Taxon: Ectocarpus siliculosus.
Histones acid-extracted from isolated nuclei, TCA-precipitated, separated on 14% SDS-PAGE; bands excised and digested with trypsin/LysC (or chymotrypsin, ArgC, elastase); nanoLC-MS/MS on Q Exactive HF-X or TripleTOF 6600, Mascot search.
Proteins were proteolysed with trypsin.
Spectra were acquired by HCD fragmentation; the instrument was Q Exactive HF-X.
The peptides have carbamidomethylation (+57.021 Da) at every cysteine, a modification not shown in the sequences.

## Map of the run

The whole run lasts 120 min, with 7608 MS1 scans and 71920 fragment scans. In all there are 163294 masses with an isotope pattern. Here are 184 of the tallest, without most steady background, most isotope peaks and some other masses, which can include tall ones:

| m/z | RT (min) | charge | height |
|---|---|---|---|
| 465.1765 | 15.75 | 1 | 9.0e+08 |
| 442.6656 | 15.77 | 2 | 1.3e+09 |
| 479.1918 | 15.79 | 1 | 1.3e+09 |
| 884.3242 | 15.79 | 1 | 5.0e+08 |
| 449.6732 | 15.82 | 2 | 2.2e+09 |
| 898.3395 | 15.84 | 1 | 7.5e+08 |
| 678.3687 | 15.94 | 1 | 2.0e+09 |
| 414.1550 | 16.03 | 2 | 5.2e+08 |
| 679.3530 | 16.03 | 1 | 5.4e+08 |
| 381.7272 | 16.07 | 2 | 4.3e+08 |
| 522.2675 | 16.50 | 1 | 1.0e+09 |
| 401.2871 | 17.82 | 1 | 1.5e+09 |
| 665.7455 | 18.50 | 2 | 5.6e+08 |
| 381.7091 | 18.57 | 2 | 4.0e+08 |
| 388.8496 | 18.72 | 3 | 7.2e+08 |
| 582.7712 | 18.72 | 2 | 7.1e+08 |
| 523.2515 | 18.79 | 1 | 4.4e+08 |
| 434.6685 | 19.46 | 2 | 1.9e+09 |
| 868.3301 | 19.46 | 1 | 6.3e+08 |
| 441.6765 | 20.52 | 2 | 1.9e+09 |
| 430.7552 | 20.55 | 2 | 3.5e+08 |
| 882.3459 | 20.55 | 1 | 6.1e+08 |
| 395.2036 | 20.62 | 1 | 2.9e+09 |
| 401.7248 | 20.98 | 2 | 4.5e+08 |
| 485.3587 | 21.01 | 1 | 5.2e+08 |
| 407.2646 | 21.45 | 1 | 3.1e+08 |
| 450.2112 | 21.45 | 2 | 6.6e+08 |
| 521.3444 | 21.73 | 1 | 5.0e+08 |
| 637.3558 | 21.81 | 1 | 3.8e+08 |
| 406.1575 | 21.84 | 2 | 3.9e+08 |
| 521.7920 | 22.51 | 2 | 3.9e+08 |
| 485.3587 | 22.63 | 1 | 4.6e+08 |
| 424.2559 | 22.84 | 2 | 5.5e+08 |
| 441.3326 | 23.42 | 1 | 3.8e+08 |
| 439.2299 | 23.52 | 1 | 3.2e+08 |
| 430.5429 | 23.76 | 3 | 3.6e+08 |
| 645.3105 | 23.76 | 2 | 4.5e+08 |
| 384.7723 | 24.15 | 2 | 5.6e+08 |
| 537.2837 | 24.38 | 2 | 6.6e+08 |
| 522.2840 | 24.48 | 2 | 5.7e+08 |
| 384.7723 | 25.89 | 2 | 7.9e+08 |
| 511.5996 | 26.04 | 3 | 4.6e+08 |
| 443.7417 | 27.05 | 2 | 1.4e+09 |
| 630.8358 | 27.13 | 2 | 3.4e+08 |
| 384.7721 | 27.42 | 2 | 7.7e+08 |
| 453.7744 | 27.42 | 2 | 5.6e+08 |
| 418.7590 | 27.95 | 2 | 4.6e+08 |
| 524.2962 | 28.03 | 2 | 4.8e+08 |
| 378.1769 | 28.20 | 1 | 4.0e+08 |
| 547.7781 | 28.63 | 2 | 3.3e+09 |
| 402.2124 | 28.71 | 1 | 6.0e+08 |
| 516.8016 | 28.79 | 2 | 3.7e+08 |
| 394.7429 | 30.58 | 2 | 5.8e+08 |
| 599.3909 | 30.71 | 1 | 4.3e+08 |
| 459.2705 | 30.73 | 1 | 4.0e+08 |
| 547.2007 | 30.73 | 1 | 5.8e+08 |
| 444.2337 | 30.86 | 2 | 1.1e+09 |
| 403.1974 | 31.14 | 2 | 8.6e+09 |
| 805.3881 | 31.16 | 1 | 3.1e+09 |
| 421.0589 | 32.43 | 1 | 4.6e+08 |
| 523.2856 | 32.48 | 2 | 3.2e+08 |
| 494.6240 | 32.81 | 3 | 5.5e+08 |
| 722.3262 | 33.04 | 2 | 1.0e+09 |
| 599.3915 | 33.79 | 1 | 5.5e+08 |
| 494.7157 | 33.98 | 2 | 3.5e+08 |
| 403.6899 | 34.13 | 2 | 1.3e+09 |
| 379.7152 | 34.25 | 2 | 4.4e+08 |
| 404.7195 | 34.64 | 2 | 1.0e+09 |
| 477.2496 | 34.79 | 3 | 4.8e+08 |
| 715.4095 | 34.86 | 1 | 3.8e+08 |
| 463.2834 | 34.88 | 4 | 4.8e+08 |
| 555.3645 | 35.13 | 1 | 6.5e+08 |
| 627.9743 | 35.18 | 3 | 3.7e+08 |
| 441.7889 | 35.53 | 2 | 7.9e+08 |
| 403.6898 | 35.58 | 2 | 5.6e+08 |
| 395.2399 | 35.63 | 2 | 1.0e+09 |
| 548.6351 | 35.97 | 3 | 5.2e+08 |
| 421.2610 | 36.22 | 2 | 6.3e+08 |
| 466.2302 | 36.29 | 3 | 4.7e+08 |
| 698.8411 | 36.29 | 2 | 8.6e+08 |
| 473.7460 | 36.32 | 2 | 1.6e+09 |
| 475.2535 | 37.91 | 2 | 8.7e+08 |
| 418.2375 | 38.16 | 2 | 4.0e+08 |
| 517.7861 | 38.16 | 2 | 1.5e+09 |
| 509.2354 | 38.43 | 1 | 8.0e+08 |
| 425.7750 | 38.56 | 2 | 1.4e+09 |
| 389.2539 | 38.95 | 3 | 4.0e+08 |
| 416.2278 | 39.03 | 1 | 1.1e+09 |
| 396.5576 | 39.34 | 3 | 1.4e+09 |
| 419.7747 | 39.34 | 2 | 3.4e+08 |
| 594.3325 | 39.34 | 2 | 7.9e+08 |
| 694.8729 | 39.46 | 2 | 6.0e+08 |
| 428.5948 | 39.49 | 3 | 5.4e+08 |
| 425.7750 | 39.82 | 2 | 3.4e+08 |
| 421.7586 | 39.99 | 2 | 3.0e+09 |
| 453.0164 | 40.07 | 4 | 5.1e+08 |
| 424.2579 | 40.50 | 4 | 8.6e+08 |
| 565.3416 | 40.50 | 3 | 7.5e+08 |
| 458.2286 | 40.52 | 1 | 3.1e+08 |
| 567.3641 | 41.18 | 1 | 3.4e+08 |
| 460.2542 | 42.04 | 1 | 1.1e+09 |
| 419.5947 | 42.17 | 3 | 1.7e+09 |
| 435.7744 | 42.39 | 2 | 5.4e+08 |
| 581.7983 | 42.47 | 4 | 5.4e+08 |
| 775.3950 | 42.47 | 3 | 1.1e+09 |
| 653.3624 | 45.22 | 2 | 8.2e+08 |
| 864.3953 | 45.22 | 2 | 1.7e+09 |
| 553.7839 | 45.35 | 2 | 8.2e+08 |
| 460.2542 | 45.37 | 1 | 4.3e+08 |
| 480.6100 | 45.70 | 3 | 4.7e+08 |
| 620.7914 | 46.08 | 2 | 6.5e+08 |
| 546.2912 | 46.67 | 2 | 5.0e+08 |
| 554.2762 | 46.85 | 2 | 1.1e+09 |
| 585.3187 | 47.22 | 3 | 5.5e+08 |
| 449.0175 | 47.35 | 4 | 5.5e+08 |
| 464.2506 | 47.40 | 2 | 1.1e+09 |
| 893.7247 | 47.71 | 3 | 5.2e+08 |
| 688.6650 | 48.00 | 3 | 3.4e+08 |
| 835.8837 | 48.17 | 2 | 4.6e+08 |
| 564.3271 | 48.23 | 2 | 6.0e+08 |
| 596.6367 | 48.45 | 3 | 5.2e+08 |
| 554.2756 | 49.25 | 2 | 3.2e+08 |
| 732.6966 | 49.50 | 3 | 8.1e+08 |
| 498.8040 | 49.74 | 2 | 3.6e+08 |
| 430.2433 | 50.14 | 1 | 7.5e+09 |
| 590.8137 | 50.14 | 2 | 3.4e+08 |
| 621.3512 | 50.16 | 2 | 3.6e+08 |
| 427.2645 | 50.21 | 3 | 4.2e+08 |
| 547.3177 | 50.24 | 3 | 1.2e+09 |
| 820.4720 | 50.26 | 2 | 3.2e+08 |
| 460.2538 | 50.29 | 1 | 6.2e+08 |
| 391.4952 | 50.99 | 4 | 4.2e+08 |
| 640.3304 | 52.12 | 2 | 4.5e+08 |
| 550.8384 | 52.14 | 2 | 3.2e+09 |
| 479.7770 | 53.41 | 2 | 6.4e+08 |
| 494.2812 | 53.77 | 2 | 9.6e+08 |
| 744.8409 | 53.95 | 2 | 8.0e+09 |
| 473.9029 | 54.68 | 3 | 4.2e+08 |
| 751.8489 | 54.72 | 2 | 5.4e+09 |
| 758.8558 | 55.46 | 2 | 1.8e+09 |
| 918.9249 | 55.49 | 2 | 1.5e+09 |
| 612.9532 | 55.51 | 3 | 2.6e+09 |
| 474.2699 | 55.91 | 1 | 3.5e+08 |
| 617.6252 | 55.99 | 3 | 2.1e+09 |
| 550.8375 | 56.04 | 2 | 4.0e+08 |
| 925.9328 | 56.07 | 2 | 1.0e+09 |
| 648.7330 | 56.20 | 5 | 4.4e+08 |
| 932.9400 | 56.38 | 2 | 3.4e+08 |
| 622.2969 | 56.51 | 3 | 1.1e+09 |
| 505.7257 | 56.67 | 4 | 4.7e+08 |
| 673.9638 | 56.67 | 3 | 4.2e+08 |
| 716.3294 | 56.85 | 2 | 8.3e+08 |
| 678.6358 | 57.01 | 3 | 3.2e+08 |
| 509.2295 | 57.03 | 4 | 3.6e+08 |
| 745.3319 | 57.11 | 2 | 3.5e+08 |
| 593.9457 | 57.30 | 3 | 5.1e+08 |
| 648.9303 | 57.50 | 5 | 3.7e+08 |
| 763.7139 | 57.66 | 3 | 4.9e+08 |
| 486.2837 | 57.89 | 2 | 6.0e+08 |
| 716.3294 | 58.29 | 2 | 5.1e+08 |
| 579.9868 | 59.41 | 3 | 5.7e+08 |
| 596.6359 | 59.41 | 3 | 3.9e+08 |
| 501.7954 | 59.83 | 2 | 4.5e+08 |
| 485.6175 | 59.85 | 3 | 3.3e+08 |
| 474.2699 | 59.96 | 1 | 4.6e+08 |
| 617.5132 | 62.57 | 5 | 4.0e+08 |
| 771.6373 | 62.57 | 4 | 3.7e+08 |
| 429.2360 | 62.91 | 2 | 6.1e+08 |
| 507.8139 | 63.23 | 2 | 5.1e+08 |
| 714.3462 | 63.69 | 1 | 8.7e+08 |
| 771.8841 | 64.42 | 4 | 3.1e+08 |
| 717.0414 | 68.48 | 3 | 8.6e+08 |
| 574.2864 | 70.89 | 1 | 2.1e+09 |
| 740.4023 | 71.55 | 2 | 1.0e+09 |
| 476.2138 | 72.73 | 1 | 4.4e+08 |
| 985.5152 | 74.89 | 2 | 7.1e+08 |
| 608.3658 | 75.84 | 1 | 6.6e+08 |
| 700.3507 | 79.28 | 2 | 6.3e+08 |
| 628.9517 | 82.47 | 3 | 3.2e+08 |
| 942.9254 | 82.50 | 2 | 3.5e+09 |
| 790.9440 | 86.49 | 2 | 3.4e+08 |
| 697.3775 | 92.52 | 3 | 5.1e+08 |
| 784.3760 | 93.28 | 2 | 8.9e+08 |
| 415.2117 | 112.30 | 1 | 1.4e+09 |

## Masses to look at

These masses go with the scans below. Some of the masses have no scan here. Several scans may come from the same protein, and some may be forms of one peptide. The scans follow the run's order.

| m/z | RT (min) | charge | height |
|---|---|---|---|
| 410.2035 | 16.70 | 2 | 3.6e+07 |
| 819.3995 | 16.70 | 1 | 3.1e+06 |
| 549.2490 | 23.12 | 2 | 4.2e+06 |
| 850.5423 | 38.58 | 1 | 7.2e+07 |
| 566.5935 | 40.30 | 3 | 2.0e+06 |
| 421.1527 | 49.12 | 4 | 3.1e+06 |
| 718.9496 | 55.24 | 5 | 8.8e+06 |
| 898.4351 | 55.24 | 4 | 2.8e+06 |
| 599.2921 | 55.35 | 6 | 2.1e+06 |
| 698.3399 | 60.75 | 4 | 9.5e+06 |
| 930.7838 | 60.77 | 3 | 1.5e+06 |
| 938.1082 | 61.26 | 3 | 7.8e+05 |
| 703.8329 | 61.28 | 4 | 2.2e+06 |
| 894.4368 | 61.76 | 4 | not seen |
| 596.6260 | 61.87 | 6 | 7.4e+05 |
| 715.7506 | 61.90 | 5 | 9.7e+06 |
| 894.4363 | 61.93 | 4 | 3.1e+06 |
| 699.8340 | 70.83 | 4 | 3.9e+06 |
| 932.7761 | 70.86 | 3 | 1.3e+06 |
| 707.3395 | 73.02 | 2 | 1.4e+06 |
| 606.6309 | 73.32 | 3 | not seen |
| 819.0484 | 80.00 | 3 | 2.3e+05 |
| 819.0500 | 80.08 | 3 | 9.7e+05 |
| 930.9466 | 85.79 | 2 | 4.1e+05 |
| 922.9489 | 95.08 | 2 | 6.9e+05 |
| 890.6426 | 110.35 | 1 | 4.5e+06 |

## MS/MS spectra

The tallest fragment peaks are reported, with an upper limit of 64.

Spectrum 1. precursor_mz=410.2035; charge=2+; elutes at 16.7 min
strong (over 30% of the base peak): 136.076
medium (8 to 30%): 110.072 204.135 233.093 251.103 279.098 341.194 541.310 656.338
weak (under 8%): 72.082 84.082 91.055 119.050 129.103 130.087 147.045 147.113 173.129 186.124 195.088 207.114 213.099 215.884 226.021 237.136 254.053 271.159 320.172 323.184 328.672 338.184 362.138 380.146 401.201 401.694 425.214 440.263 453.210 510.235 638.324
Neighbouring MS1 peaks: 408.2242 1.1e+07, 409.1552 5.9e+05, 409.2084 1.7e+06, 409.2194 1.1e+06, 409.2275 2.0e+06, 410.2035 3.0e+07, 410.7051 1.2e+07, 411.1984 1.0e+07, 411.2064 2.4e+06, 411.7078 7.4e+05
ID: YDTVHGK
How sure: confident, 99%
Ion assignments: Imm-V 72.082, Imm-K-NH3 84.082, Imm-H 110.072, y1-H2O 129.103, y1-NH3 130.087, Imm-Y 136.076, y1 147.113, y2-H2O 186.124, internal HG 195.088, y2 204.135, internal VH 237.136, a2 251.103, y5++ 271.159, b2 279.098, internal TVH-H2O 320.172, y3-H2O 323.184, y6++ 328.672, internal TVH 338.184, y3 341.194, b3-H2O 362.138, b3 380.146, precursor-H2O++ 401.201, precursor-NH3++ 401.694, y4 440.263, internal DTVH 453.210, y5 541.310, y6-H2O 638.324, y6 656.338

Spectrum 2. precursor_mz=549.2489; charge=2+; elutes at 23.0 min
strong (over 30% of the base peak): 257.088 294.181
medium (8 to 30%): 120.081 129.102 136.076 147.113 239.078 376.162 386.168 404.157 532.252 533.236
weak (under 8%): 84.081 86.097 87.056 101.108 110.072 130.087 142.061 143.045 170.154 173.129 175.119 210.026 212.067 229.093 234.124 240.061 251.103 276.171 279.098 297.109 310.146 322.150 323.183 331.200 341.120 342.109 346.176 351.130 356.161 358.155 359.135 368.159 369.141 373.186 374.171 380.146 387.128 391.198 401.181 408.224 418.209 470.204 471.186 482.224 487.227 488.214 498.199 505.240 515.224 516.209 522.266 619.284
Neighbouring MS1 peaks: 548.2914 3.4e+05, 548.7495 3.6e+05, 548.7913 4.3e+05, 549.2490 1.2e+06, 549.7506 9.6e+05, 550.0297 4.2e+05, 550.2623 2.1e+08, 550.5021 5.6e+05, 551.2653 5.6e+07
Relative to scan 1, this peptide measures about 278.09 Da heavier. The peaks in common include that scan's b2 and b3. Shifted by that mass: that scan's y2 to 482.224 (y4 here), y3 to 619.284 (y5 here).
ID: YDTVHGKYD
How sure: possible, 55%
Runners-up: something unlisted (possible, 45%)
Ion assignments: Imm-K-NH3 84.081, Imm-K 101.108, Imm-H 110.072, Imm-Y 136.076, a2 251.103, b2 279.098, y2 297.109, y5++ 310.146, b3 380.146, y4 482.224, y5 619.284

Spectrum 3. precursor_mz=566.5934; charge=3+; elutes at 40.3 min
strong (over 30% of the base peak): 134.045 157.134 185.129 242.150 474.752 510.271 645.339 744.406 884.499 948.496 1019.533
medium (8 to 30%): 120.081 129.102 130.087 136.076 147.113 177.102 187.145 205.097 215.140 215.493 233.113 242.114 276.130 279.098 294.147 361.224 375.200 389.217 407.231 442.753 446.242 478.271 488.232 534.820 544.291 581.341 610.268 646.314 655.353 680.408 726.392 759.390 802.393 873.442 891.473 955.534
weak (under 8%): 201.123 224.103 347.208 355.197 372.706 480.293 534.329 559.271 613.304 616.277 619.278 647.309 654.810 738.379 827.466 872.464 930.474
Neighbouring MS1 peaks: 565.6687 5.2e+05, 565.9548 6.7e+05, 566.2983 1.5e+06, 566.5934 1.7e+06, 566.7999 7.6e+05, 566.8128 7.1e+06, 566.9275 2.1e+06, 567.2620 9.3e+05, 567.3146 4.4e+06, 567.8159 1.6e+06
ID: YDTVHGKYDGTVEVD
How sure: likely, 70%
Runners-up: something unlisted (unlikely, 30%)
Ion assignments: y1 134.045, Imm-Y 136.076, y2 233.113, b2 279.098, b11-H2O++ 610.268, b5 616.277, b11++ 619.278

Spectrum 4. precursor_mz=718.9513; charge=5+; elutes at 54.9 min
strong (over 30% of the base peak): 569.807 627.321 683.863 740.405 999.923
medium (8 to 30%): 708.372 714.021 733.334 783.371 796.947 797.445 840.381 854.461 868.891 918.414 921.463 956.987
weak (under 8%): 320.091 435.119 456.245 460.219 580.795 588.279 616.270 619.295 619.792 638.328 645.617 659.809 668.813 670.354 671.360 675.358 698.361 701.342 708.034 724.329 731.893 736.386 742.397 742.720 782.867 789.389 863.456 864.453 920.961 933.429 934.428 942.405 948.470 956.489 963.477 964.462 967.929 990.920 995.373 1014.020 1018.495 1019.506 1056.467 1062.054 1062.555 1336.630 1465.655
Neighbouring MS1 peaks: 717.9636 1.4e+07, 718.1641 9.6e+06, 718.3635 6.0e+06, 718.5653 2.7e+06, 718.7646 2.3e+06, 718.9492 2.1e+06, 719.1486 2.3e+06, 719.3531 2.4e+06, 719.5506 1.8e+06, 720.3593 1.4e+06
ID: YDTVHGKYDGTVEVDGM[Oxidation]DLILDGQRVPTSHTR
How sure: probable, 90%
Ion assignments: internal DGM[Oxidation] 320.091, internal DGM[Oxidation]D 435.119, y12+++ 456.245, y10++ 569.807, a5 588.279, b5 616.270, y11++ 627.321, b12-H2O++ 659.809, b12++ 668.813, y12++ 683.863, y6 698.361, b13-H2O++ 724.329, y13-NH3++ 731.893, b13++ 733.334, y13++ 740.405, b14++ 782.867, b7-H2O 783.371, y14++ 796.947, y14++ isotope 797.445, b15++ 840.381, y15++ 854.461, b16++ 868.891, b17++ 942.405, y17++ 956.489, y17++ isotope 956.987, b8 964.462, b18-H2O++ 990.920, b18++ 999.923, b19++ 1056.467, b13 1465.655

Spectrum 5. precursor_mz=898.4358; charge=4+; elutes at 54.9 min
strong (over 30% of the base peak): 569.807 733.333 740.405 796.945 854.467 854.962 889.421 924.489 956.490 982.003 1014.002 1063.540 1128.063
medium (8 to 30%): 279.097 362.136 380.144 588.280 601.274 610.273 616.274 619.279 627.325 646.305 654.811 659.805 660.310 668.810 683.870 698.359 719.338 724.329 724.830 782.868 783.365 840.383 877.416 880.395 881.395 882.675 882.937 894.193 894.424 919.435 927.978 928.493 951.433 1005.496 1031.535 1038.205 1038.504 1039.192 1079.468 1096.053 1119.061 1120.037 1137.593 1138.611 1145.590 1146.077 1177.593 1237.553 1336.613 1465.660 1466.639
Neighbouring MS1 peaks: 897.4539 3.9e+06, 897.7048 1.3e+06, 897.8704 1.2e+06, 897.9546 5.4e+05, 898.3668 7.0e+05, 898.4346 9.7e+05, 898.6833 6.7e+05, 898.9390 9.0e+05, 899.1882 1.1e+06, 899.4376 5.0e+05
Same neutral mass as scan 4, in a different charge state and at about the same time. The peaks in common include scan 4's y6, y10++, y11++, y12++, y13++, y14++, y15++ and y17++.
ID: YDTVHGKYDGTVEVDGM[Oxidation]DLILDGQRVPTSHTR
How sure: confident, 99%
Ion assignments: b2 279.097, b3-H2O 362.136, b3 380.144, y10++ 569.807, a5 588.280, b11-H2O++ 610.273, b5 616.274, b11++ 619.279, y11++ 627.325, b12-H2O++ 659.805, b12-H2O++ isotope 660.310, b12++ 668.810, y12++ 683.870, y6 698.359, b13-H2O++ 724.329, b13-H2O++ isotope 724.830, b13++ 733.333, y13++ 740.405, b14++ 782.868, b14++ isotope 783.365, y14++ 796.945, b15++ 840.383, y15++ 854.467, y15++ isotope 854.962, y17-CH4SO++ 924.489, y16++ 927.978, y17++ 956.490, y18-CH4SO++ 982.003, y18-NH3++ 1005.496, y18++ 1014.002, y19-CH4SO++ 1031.535, y19++ 1063.540, b9 1079.468, y20-CH4SO++ 1096.053, y20-H2O++ 1119.061, y20++ 1128.063, y10 1138.611, y21-CH4SO++ 1145.590, y21++ 1177.593, b11 1237.553, b12 1336.613, b13 1465.660

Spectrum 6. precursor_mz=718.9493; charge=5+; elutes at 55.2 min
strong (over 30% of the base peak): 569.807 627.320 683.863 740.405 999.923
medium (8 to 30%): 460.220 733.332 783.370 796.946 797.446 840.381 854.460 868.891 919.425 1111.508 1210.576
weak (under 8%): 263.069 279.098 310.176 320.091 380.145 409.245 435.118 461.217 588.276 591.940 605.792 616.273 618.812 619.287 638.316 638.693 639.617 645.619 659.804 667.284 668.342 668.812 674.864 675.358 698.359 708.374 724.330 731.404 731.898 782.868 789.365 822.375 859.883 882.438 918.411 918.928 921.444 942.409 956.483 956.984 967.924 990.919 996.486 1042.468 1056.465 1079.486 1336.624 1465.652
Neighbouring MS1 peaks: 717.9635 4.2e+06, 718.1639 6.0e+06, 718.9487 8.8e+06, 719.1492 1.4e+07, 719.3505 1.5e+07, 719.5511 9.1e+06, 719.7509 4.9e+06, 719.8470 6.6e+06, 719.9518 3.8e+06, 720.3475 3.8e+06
Same neutral mass as scan 5, in a different charge state and at about the same time. The peaks in common include scan 5's y6, y10++, y11++, y12++, y13++, y14++, y15++ and y17++.
ID: YDTVHGKYDGTVEVDGM[Oxidation]DLILDGQRVPTSHTR
How sure: confident, 99%
Ion assignments: internal M[Oxidation]D 263.069, b2 279.098, internal DGM[Oxidation] 320.091, b3 380.145, internal DGM[Oxidation]D 435.118, y10++ 569.807, a5 588.276, b5 616.273, y11-NH3++ 618.812, y11++ 627.320, b12-H2O++ 659.804, b12++ 668.812, y12-H2O++ 674.864, y12++ 683.863, y6 698.359, b13-H2O++ 724.330, y13-H2O++ 731.404, y13-NH3++ 731.898, b13++ 733.332, y13++ 740.405, b14++ 782.868, y14++ 796.946, y14++ isotope 797.446, b15++ 840.381, y15++ 854.460, b16-H2O++ 859.883, b16++ 868.891, b17++ 942.409, y17++ 956.483, y17++ isotope 956.984, b18-H2O++ 990.919, b18++ 999.923, b19++ 1056.465, b9 1079.486, b12 1336.624, b13 1465.652

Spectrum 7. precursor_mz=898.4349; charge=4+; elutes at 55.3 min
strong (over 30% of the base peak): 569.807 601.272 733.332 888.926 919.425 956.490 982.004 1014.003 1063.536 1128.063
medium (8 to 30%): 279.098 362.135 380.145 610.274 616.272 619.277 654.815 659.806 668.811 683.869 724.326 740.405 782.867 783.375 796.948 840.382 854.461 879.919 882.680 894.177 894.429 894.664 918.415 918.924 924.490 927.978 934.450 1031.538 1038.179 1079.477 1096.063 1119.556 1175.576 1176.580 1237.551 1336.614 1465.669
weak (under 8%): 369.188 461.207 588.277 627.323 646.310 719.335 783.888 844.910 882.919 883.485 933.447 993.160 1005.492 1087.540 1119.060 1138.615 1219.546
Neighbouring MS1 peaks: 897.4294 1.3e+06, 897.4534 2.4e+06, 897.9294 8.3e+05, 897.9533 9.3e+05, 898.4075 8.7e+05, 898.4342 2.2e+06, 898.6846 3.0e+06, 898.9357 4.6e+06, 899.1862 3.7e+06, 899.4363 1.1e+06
Same neutral mass as scan 6, in a different charge state and at about the same time. Shared peaks include that scan's b15++, y10++, y11++, y12++, y13++, y14++, y15++ and y17++.
ID: YDTVHGKYDGTVEVDGM[Oxidation]DLILDGQRVPTSHTR
How sure: confident, 99%
Ion assignments: b2 279.098, b3-H2O 362.135, b3 380.145, b4-H2O 461.207, y10++ 569.807, a5 588.277, b11-H2O++ 610.274, b5 616.272, b11++ 619.277, y11++ 627.323, b12-H2O++ 659.806, b12++ 668.811, y12++ 683.869, b13-H2O++ 724.326, b13++ 733.332, y13++ 740.405, b14++ 782.867, b7-H2O 783.375, y14++ 796.948, b15++ 840.382, y15++ 854.461, precursor-NH3++++ 894.177, precursor-NH3++++ isotope 894.429, y17-CH4SO++ 924.490, y16++ 927.978, y17++ 956.490, y18-CH4SO++ 982.004, y18-NH3++ 1005.492, y18++ 1014.003, y19-CH4SO++ 1031.538, y28+++ 1038.179, y19++ 1063.536, b9 1079.477, y20-CH4SO++ 1096.063, y20-H2O++ 1119.060, y20-NH3++ 1119.556, y20++ 1128.063, y10 1138.615, b11-H2O 1219.546, b11 1237.551, b12 1336.614, b13 1465.669

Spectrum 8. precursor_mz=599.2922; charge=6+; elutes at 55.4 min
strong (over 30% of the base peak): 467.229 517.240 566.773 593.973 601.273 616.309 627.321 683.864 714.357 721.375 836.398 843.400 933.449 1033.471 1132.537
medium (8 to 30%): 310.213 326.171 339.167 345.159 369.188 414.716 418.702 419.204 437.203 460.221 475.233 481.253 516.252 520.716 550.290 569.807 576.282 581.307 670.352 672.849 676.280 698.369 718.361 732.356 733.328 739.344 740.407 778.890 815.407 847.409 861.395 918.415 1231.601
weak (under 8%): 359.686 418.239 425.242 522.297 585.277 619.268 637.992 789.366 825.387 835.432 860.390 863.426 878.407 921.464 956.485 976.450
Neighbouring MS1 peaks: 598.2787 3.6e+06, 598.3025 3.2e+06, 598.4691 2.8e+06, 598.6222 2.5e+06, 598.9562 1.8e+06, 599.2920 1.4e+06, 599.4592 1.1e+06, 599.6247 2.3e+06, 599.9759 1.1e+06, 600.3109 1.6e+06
Same neutral mass as scan 6, in a different charge state and at about the same time. Shared peaks include scan 6's b13++, y6, y10++, y11++, y12++, y13++ and y17++.
ID: YDTVHGKYDGTVEVDGM[Oxidation]DLILDGQRVPTSHTR
How sure: probable, 90%
Ion assignments: y10++ 569.807, b11++ 619.268, y11++ 627.321, y17+++ 637.992, y12++ 683.864, y6 698.369, b13++ 733.328, y13++ 740.407, b16-NH3++ 860.390, y17++ 956.485

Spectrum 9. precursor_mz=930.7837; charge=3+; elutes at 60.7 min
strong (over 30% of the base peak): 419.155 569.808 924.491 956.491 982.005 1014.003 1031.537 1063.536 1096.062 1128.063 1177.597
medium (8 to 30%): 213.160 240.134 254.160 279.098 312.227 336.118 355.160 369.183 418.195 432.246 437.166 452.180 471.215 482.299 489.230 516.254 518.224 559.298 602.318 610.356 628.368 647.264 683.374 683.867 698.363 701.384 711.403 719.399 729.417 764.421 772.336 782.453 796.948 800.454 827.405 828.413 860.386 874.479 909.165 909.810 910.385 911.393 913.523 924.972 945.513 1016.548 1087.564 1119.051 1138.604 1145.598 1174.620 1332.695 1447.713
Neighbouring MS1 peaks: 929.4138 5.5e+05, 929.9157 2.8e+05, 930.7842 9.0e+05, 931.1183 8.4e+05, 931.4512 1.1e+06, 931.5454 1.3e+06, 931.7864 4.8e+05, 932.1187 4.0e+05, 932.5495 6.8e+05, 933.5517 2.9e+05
Against scan 8, the neutral mass is about 800.38 Da lighter. Shared peaks include scan 8's y6, y10++, y12++ and y17++.
ID: YDGTVEVDGM[Oxidation]DLILDGQRVPTSHTR
How sure: probable, 90%
Ion assignments: b2 279.098, b3 336.118, b4-H2O 419.155, b4 437.166, b5-H2O 518.224, y10++ 569.808, b6-H2O 647.264, y12++ 683.867, y6 698.363, y14++ 796.948, y17-CH4SO++ 924.491, y17++ 956.491, y18-CH4SO++ 982.005, y18++ 1014.003, y19-CH4SO++ 1031.537, y19++ 1063.536, y20-CH4SO++ 1096.062, y20-H2O++ 1119.051, y20++ 1128.063, y10 1138.604, y21-CH4SO++ 1145.598, y21++ 1177.597

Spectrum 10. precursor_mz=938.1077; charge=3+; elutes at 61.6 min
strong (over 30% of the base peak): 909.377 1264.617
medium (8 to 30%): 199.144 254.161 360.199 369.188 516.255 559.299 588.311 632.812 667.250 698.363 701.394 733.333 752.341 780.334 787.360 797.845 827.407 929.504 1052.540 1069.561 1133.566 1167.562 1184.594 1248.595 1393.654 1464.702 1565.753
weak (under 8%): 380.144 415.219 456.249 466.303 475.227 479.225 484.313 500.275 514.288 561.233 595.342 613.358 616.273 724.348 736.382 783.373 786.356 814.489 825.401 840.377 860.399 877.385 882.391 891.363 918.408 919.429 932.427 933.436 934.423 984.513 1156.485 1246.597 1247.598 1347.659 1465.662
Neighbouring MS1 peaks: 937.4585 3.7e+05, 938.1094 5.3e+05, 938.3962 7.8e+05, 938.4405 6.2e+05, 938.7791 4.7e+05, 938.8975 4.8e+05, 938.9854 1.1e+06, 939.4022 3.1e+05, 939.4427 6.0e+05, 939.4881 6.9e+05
Relative to scan 6, the neutral mass is about 778.41 Da lighter. The peaks in common include that scan's b3, b5, b13, b13++ and b15++.
ID: YDTVHGKYDGTVEVDGM[Oxidation]DLILDGQR
How sure: confident, 99%
Ion assignments: y3 360.199, b3 380.144, y8-H2O++ 456.249, y4 475.227, y5 588.311, b5 616.273, y6 701.394, b13++ 733.333, b7-H2O 783.373, b15++ 840.377, y8 929.504, precursor-NH3+++ 932.427, y10-CH4SO 1069.561, y10 1133.566, y21++ 1167.562, y11-CH4SO 1184.594, y11 1248.595, y12 1347.659, b13 1465.662

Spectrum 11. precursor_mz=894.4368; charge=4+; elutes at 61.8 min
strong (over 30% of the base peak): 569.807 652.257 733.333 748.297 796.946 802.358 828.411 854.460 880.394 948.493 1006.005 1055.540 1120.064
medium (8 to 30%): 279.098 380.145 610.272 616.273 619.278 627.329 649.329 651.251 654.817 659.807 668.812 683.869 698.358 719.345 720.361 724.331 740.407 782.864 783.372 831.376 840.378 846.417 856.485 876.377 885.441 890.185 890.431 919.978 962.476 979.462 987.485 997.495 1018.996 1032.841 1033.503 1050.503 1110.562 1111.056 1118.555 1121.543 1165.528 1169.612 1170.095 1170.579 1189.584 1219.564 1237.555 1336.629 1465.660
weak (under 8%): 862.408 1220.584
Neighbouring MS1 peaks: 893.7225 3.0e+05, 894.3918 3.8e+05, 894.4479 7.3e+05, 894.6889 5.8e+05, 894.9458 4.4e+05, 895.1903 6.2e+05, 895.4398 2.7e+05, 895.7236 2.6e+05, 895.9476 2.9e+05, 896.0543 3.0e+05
Compared with scan 8, the neutral mass is about 15.99 Da lighter. Shared peaks include scan 8's b11++, b13++, y6, y10++, y11++, y12++ and y13++. Moved by the same mass, divided by the ion's charge: scan 8's y17++ to 948.493.
ID: YDTVHGKYDGTVEVDGMDLILDGQRVPTSHTR
How sure: confident, 99%
Ion assignments: b2 279.098, b3 380.145, y10++ 569.807, b11-H2O++ 610.272, b5 616.273, b11++ 619.278, y11++ 627.329, b12-H2O++ 659.807, b12++ 668.812, y12++ 683.869, y6 698.358, b13-H2O++ 724.331, b13++ 733.333, y13++ 740.407, b14++ 782.864, b7-H2O 783.372, y14++ 796.946, b15-H2O++ 831.376, b15++ 840.378, y15++ 854.460, precursor-NH3++++ 890.185, precursor-NH3++++ isotope 890.431, y16++ 919.978, y17++ 948.493, y18-NH3++ 997.495, y18++ 1006.005, y28+++ 1032.841, y19++ 1055.540, y20-H2O++ 1111.056, y20++ 1120.064, b11 1237.555, b12 1336.629, b13 1465.660

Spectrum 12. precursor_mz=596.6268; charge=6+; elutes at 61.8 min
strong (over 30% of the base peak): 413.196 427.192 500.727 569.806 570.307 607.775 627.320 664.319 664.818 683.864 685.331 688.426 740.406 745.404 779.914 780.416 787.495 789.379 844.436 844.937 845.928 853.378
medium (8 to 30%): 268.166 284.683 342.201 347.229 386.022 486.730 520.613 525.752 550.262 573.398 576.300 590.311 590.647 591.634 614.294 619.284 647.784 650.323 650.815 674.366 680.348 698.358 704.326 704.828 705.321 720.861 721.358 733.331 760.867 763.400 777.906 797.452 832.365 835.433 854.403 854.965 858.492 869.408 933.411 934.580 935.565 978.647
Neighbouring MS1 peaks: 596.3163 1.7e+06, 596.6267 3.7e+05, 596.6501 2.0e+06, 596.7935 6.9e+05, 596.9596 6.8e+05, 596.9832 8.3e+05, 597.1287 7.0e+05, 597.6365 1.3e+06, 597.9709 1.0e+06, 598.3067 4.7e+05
Same neutral mass as scan 11, at another charge and at about the same time. Recurring here: that scan's b11++, b13++, y6, y10++, y11++, y12++ and y13++.
ID: YDTVHGKYDGTVEVDGMDLILDGQRVPTSHTR
How sure: possible, 60%
Runners-up: something unlisted (possible, 40%)
Ion assignments: b11+++ 413.196, y10++ 569.806, y10++ isotope 570.307, b11++ 619.284, y11++ 627.320, y6-H2O 680.348, y12++ 683.864, y6 698.358, b13++ 733.331, y13++ 740.406

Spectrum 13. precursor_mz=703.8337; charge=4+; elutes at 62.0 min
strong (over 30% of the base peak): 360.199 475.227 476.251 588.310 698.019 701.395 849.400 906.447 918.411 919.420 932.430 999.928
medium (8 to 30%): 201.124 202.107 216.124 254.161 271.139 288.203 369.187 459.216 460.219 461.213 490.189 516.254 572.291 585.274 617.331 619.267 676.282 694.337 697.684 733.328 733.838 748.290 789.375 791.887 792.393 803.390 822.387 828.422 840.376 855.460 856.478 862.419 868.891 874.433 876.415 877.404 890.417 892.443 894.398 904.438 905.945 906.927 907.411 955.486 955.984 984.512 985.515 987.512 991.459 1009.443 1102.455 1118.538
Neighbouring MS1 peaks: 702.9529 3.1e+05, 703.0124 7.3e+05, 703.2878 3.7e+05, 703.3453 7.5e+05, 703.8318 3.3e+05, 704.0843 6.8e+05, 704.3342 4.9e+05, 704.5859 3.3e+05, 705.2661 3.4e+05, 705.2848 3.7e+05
The same neutral mass as scan 10, in a different charge state and at about the same time. Shared peaks include that scan's b13++, b15++, y3, y4, y5 and y6.
ID: YDTVHGKYDGTVEVDGM[Oxidation]DLILDGQR
How sure: probable, 90%
Ion assignments: y3 360.199, y4 475.227, y5 588.310, y6 701.395, b13++ 733.328, b15++ 840.376, b16++ 868.891, b18++ 999.928

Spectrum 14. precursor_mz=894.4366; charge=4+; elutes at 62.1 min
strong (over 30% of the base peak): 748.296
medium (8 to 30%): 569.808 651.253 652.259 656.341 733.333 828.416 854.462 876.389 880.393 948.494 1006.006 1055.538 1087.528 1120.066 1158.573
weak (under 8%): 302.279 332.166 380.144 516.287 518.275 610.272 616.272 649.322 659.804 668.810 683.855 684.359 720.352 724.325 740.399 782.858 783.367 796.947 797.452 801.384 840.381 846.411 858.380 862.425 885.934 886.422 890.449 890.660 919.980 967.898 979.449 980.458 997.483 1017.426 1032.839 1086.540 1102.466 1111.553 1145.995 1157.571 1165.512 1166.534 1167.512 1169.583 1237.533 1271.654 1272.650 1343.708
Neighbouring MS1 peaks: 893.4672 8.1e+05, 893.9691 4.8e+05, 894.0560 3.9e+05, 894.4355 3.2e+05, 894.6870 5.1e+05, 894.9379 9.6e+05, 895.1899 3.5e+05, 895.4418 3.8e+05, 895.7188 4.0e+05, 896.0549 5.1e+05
The same precursor as scan 11 and at about the same time. Recurring here: that scan's y14++, y15++, y16++, y17++, y18++, y19++, y20++ and y28+++.
ID: YDTVHGKYDGTVEVDGMDLILDGQRVPTSHTR
How sure: probable, 90%
Ion assignments: b3 380.144, y10++ 569.808, b11-H2O++ 610.272, b5 616.272, b12-H2O++ 659.804, b12++ 668.810, y12++ 683.855, y12++ isotope 684.359, b13-H2O++ 724.325, b13++ 733.333, y13++ 740.399, b14++ 782.858, b7-H2O 783.367, y14++ 796.947, y14++ isotope 797.452, b7 801.384, b15++ 840.381, y15++ 854.462, y16++ 919.980, y17++ 948.494, y18-NH3++ 997.483, y18++ 1006.006, y28+++ 1032.839, y19++ 1055.538, y20-NH3++ 1111.553, y20++ 1120.066, y21++ 1169.583, b11 1237.533

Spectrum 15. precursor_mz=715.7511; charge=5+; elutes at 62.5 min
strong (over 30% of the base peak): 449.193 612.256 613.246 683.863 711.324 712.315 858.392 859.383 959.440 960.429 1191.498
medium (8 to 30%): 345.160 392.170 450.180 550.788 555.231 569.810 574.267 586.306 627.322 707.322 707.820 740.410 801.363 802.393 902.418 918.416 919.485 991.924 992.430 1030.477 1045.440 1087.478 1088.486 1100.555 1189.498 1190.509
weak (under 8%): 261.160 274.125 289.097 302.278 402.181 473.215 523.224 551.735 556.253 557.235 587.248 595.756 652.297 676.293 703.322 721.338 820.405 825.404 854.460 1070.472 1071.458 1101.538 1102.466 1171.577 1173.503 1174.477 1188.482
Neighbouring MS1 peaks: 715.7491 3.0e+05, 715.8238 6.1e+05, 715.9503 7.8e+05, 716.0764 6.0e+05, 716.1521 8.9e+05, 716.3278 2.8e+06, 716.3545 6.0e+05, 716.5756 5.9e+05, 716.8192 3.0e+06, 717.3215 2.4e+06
The same neutral mass as scan 11, at another charge. Shared peaks include that scan's y10++, y11++, y12++, y13++ and y15++.
ID: YDTVHGKYDGTVEVDGMDLILDGQRVPTSHTR
How sure: possible, 60%
Runners-up: something unlisted (possible, 40%)
Ion assignments: y10++ 569.810, y11++ 627.322, y12++ 683.863, y13++ 740.410, y15++ 854.460, b18++ 991.924, b18++ isotope 992.430

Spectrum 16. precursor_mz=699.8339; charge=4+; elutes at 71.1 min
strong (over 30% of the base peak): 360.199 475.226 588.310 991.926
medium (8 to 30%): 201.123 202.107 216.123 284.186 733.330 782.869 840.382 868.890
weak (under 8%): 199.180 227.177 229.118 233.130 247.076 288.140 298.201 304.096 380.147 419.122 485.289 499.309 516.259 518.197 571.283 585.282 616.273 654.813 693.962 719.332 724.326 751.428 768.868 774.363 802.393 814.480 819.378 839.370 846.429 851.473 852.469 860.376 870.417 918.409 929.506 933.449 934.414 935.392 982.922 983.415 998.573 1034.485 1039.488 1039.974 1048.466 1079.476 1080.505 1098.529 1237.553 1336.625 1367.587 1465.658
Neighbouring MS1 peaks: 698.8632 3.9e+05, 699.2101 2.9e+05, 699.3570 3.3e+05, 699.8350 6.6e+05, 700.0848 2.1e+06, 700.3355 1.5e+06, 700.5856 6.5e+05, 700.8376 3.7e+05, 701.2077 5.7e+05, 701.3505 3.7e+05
Against scan 10, this peptide measures about 15.99 Da lighter. The peaks in common include scan 10's b5, b13, b13++, b15++, y3, y4, y5 and y8.
ID: YDTVHGKYDGTVEVDGMDLILDGQR
How sure: confident, 99%
Ion assignments: internal LI-CO 199.180, internal TV 201.123, internal LI 227.177, internal VE 229.118, internal MD 247.076, internal DGM 304.096, y3 360.199, b3 380.147, internal DGMD 419.122, y4 475.226, y5-NH3 571.283, y5 588.310, b5 616.273, b13-H2O++ 724.326, b13++ 733.330, b14-NH3++ 774.363, b14++ 782.869, y7 814.480, b15++ 840.382, b16-NH3++ 860.376, b16++ 868.890, y8 929.506, b17++ 934.414, b18-H2O++ 982.922, b18-NH3++ 983.415, b18++ 991.926, b19++ 1048.466, b9 1079.476, b11 1237.553, b12 1336.625, b13 1465.658

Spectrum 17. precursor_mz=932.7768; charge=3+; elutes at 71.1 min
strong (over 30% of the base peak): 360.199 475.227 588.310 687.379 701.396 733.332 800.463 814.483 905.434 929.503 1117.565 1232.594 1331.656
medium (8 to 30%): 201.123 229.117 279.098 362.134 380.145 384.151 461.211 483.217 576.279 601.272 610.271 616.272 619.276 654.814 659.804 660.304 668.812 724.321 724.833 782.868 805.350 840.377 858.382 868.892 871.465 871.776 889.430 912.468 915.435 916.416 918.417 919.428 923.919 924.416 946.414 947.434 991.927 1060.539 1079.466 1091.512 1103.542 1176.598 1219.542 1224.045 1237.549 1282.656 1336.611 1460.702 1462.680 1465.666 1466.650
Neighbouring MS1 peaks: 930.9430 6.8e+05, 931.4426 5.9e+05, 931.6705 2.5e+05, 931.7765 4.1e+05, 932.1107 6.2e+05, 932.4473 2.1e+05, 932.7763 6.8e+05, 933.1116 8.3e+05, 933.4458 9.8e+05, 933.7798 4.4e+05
Same neutral mass as scan 16, in a different charge state and at about the same time. Recurring here: that scan's b15++, b16++, b18++, y3, y4, y5, y7 and y8.
ID: YDTVHGKYDGTVEVDGMDLILDGQR
How sure: confident, 99%
Ion assignments: internal TV 201.123, internal VE 229.117, b2 279.098, y3 360.199, b3-H2O 362.134, b3 380.145, y4 475.227, y5 588.310, b11-H2O++ 610.271, b5 616.272, b11++ 619.276, b12-H2O++ 659.804, b12-NH3++ 660.304, b12++ 668.812, y6 701.396, b13-H2O++ 724.321, b13++ 733.332, b14++ 782.868, y7 814.483, b15++ 840.377, b16++ 868.892, y8-NH3 912.468, y8 929.503, b8-NH3 947.434, b18++ 991.927, y9 1060.539, y10 1117.565, b11-H2O 1219.542, y11 1232.594, b11 1237.549, y12 1331.656, b12 1336.611, y13 1460.702, b13 1465.666

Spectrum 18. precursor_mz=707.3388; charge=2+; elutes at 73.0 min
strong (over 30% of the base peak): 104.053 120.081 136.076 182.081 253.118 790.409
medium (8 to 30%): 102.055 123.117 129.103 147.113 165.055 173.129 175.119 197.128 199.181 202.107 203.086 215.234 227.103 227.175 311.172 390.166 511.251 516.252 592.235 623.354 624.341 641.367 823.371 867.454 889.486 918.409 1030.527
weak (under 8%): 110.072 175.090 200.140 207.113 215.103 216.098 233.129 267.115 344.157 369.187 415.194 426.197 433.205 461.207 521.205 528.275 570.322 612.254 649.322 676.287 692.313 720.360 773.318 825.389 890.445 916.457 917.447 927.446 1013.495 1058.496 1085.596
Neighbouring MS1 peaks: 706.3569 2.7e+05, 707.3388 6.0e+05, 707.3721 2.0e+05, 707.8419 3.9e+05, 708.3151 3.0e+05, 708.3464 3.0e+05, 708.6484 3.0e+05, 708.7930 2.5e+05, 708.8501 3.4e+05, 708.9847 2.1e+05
ID: LINTGAAPEYMAY
How sure: confident, 99%
Ion assignments: Imm-E 102.055, Imm-M 104.053, Imm-Y 136.076, internal MA-CO 175.090, y1 182.081, a2 199.181, internal MA 203.086, internal NT 216.098, internal PE 227.103, b2 227.175, y2 253.118, internal NTGA 344.157, internal PEY 390.166, internal PEYM 521.205, b6 570.322, b7-H2O 623.354, b7-NH3 624.341, b7 641.367, y6 773.318, b9 867.454, b10-NH3 1013.495, b10 1030.527

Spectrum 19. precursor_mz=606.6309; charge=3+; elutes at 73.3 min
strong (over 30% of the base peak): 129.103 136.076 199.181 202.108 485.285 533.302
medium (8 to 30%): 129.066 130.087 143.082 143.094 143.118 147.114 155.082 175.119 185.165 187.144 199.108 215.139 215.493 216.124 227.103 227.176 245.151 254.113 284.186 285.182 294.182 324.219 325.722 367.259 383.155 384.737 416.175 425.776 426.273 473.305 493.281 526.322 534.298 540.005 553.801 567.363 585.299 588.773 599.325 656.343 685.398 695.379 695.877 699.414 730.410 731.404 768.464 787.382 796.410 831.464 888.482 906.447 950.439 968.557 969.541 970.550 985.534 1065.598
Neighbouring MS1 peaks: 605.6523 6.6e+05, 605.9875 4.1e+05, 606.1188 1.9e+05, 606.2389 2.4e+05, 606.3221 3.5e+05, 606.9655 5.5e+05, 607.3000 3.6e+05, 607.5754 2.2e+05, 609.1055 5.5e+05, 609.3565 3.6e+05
ID: LIN[Deamidated]TGAAPEYMAYQFK
How sure: probable, 90%
Ion assignments: y1-H2O 129.103, y1-NH3 130.087, Imm-Y 136.076, y1 147.114, a2 199.181, b2 227.176, y2 294.182, y4 585.299, y9++ 588.773, y5 656.343, y6 787.382, y7 950.439

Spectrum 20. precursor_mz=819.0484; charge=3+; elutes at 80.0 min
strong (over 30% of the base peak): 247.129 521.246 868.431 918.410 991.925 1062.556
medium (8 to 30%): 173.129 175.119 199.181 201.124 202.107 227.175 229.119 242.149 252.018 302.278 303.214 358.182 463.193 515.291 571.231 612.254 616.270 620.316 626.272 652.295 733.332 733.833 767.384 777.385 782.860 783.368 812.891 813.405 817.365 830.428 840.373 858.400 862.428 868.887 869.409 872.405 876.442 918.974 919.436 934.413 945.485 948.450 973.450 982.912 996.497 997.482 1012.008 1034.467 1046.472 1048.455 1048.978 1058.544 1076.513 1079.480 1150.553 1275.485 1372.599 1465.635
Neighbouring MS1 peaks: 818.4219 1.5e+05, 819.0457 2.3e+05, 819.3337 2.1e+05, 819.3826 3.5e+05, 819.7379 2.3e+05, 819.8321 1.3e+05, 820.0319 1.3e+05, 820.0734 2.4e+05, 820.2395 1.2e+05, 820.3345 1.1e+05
Relative to scan 16, this peptide measures about 341.18 Da lighter. The peaks in common include scan 16's b13, b13++, b14++, b15++, b16++, b17++, b18++ and b19++. Moved by the same mass: that scan's y5 to 247.129 (y2 here).
ID: YDTVHGKYDGTVEVDGMDLILD
How sure: probable, 90%
Ion assignments: y2-H2O 229.119, y2 247.129, b5 616.270, b13++ 733.332, b13++ isotope 733.833, b14++ 782.860, b7-H2O 783.368, b15++ 840.373, b16++ 868.887, b17++ 934.413, b18-H2O++ 982.912, b18++ 991.925, b19++ 1048.455, b9 1079.480, b13 1465.635

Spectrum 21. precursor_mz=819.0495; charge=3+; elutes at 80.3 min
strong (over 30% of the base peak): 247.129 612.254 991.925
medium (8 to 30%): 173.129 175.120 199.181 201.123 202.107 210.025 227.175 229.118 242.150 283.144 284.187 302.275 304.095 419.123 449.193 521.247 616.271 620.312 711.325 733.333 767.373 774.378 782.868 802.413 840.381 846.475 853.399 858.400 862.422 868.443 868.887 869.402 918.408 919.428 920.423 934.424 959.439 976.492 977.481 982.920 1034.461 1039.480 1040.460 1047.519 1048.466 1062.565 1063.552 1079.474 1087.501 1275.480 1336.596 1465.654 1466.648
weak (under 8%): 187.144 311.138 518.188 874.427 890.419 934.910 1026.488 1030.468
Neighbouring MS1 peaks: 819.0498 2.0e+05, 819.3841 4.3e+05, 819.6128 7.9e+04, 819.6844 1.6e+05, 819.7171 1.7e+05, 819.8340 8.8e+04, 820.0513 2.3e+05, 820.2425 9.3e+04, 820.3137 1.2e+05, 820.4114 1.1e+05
Same precursor as scan 20 and at about the same time. The peaks in common include that scan's b13, b13++, b14++, b15++, b16++, b18++, b19++ and y2.
ID: YDTVHGKYDGTVEVDGMDLILD
How sure: confident, 99%
Ion assignments: y2-H2O 229.118, y2 247.129, internal DGM 304.095, internal DGMD 419.123, b5 616.271, b13++ 733.333, b14++ 782.868, b15++ 840.381, b16++ 868.887, b18-H2O++ 982.920, b18++ 991.925, b19++ 1048.466, b9 1079.474, b13 1465.654, b13 isotope 1466.648

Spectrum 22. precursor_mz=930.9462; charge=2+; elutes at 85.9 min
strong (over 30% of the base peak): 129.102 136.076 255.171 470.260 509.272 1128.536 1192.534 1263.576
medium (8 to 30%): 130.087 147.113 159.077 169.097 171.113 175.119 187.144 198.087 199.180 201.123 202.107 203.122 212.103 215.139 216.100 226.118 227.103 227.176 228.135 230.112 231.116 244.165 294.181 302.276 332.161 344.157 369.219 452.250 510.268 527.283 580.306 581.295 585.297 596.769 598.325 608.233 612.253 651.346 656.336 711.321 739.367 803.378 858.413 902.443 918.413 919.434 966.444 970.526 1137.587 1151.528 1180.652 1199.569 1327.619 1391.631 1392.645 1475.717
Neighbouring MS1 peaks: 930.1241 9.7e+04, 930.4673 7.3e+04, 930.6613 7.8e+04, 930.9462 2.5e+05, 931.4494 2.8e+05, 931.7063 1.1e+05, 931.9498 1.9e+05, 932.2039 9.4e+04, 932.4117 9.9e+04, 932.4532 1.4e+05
Against scan 19, the neutral mass is about 43.01 Da heavier. Recurring here: that scan's y1, y2, y4 and y5.
ID: [Formyl]-LINTGAAPEYM[Oxidation]AYQFK
How sure: likely, 75%
Runners-up: something unlisted (unlikely, 25%)
Ion assignments: y1-H2O 129.102, y1-NH3 130.087, Imm-Y 136.076, y1 147.113, internal TG 159.077, internal AP 169.097, internal NT-H2O 198.087, internal TGA-H2O 212.103, internal NT 216.100, internal PE 227.103, a2 227.176, internal IN 228.135, internal TGA 230.112, b2 255.171, y2 294.181, internal NTGA 344.157, b3 369.219, b4-H2O 452.250, b4 470.260, b5-H2O 509.272, b5 527.283, b6-H2O 580.306, b6-NH3 581.295, y4 585.297, y9++ 596.769, b6 598.325, b7-H2O 651.346, y5 656.336, y6 803.378, y7-CH4SO 902.443, y7 966.444, y9-CH4SO 1128.536, y9 1192.534, y10-CH4SO 1199.569, y10 1263.576, y12 1391.631, y12 isotope 1392.645

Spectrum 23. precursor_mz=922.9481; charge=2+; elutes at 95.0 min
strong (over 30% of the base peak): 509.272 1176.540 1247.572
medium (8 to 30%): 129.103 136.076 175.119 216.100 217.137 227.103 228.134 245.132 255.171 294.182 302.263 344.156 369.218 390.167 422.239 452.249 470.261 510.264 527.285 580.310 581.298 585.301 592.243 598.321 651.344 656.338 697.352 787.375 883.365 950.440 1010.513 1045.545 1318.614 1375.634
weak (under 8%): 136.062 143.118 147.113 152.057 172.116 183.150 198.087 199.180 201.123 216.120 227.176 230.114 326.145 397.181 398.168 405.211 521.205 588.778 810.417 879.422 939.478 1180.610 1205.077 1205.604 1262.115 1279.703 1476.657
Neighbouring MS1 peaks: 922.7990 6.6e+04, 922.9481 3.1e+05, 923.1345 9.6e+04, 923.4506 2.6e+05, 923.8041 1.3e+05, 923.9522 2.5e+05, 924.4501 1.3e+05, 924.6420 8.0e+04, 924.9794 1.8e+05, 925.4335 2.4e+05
Compared with scan 19, the neutral mass is about 27.01 Da heavier. Recurring here: that scan's y1, y2, y4, y5, y6, y7 and y9++.
ID: [Formyl]-LINTGAAPEYMAYQFK
How sure: likely, 70%
Runners-up: something unlisted (unlikely, 30%)
Ion assignments: y1-H2O 129.103, Imm-Y 136.076, y1 147.113, internal PE 227.103, a2 227.176, internal IN 228.134, internal TGA 230.114, b2 255.171, y2 294.182, internal NTGA 344.156, b3 369.218, internal PEY 390.167, y3-NH3 405.211, y3 422.239, b4-H2O 452.249, b4 470.261, b5-H2O 509.272, b5-NH3 510.264, internal PEYM 521.205, b5 527.285, b6-H2O 580.310, b6-NH3 581.298, y4 585.301, y9++ 588.778, internal PEYMA 592.243, b6 598.321, b7-H2O 651.344, y5 656.338, y6 787.375, y7 950.440, y9 1176.540, y10 1247.572, y11 1318.614, y12 1375.634, y13 1476.657

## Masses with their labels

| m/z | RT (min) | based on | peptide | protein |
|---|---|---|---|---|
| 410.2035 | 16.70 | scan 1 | YDTVHGK | GAP |
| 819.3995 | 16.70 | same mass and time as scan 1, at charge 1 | YDTVHGK | GAP |
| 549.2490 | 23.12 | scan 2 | YDTVHGKYD (uncertain) | GAP, if the peptide is right |
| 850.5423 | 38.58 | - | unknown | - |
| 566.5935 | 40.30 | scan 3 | YDTVHGKYDGTVEVD (uncertain) | GAP, if the peptide is right |
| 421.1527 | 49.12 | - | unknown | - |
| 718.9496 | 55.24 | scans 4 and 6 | YDTVHGKYDGTVEVDGM[Oxidation]DLILDGQRVPTSHTR | GAP |
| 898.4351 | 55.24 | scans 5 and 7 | YDTVHGKYDGTVEVDGM[Oxidation]DLILDGQRVPTSHTR | GAP |
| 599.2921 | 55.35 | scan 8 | YDTVHGKYDGTVEVDGM[Oxidation]DLILDGQRVPTSHTR | GAP |
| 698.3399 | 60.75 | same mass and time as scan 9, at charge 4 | YDGTVEVDGM[Oxidation]DLILDGQRVPTSHTR | GAP |
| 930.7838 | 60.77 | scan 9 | YDGTVEVDGM[Oxidation]DLILDGQRVPTSHTR | GAP |
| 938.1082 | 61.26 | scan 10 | YDTVHGKYDGTVEVDGM[Oxidation]DLILDGQR | GAP |
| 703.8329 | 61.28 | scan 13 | YDTVHGKYDGTVEVDGM[Oxidation]DLILDGQR | GAP |
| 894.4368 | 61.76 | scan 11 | YDTVHGKYDGTVEVDGMDLILDGQRVPTSHTR | GAP |
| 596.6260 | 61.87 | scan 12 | YDTVHGKYDGTVEVDGMDLILDGQRVPTSHTR (uncertain) | GAP, if the peptide is right |
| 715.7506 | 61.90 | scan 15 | YDTVHGKYDGTVEVDGMDLILDGQRVPTSHTR (uncertain) | GAP, if the peptide is right |
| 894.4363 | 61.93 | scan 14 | YDTVHGKYDGTVEVDGMDLILDGQRVPTSHTR | GAP |
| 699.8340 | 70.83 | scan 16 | YDTVHGKYDGTVEVDGMDLILDGQR | GAP |
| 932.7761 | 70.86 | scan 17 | YDTVHGKYDGTVEVDGMDLILDGQR | GAP |
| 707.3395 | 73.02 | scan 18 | LINTGAAPEYMAY | GAP |
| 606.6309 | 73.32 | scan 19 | LIN[Deamidated]TGAAPEYMAYQFK | GAP |
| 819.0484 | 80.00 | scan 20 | YDTVHGKYDGTVEVDGMDLILD | GAP |
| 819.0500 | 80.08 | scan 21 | YDTVHGKYDGTVEVDGMDLILD | GAP |
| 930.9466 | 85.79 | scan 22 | [Formyl]-LINTGAAPEYM[Oxidation]AYQFK (uncertain) | GAP, if the peptide is right |
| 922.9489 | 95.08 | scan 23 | [Formyl]-LINTGAAPEYMAYQFK (uncertain) | GAP, if the peptide is right |
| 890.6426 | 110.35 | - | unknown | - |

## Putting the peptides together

- Scans 1, 4, 5, 6, 7, 8, 9, 10, 11, 13, 14, 16, 17, 18, 19, 20 and 21: 7 peptides of Glyceraldehyde-3-phosphate dehydrogenase (GAP, D7FSU9). These scans cover residues 74-121 of its 385 residues. Scans 2, 3, 12, 15, 22 and 23 may belong here too.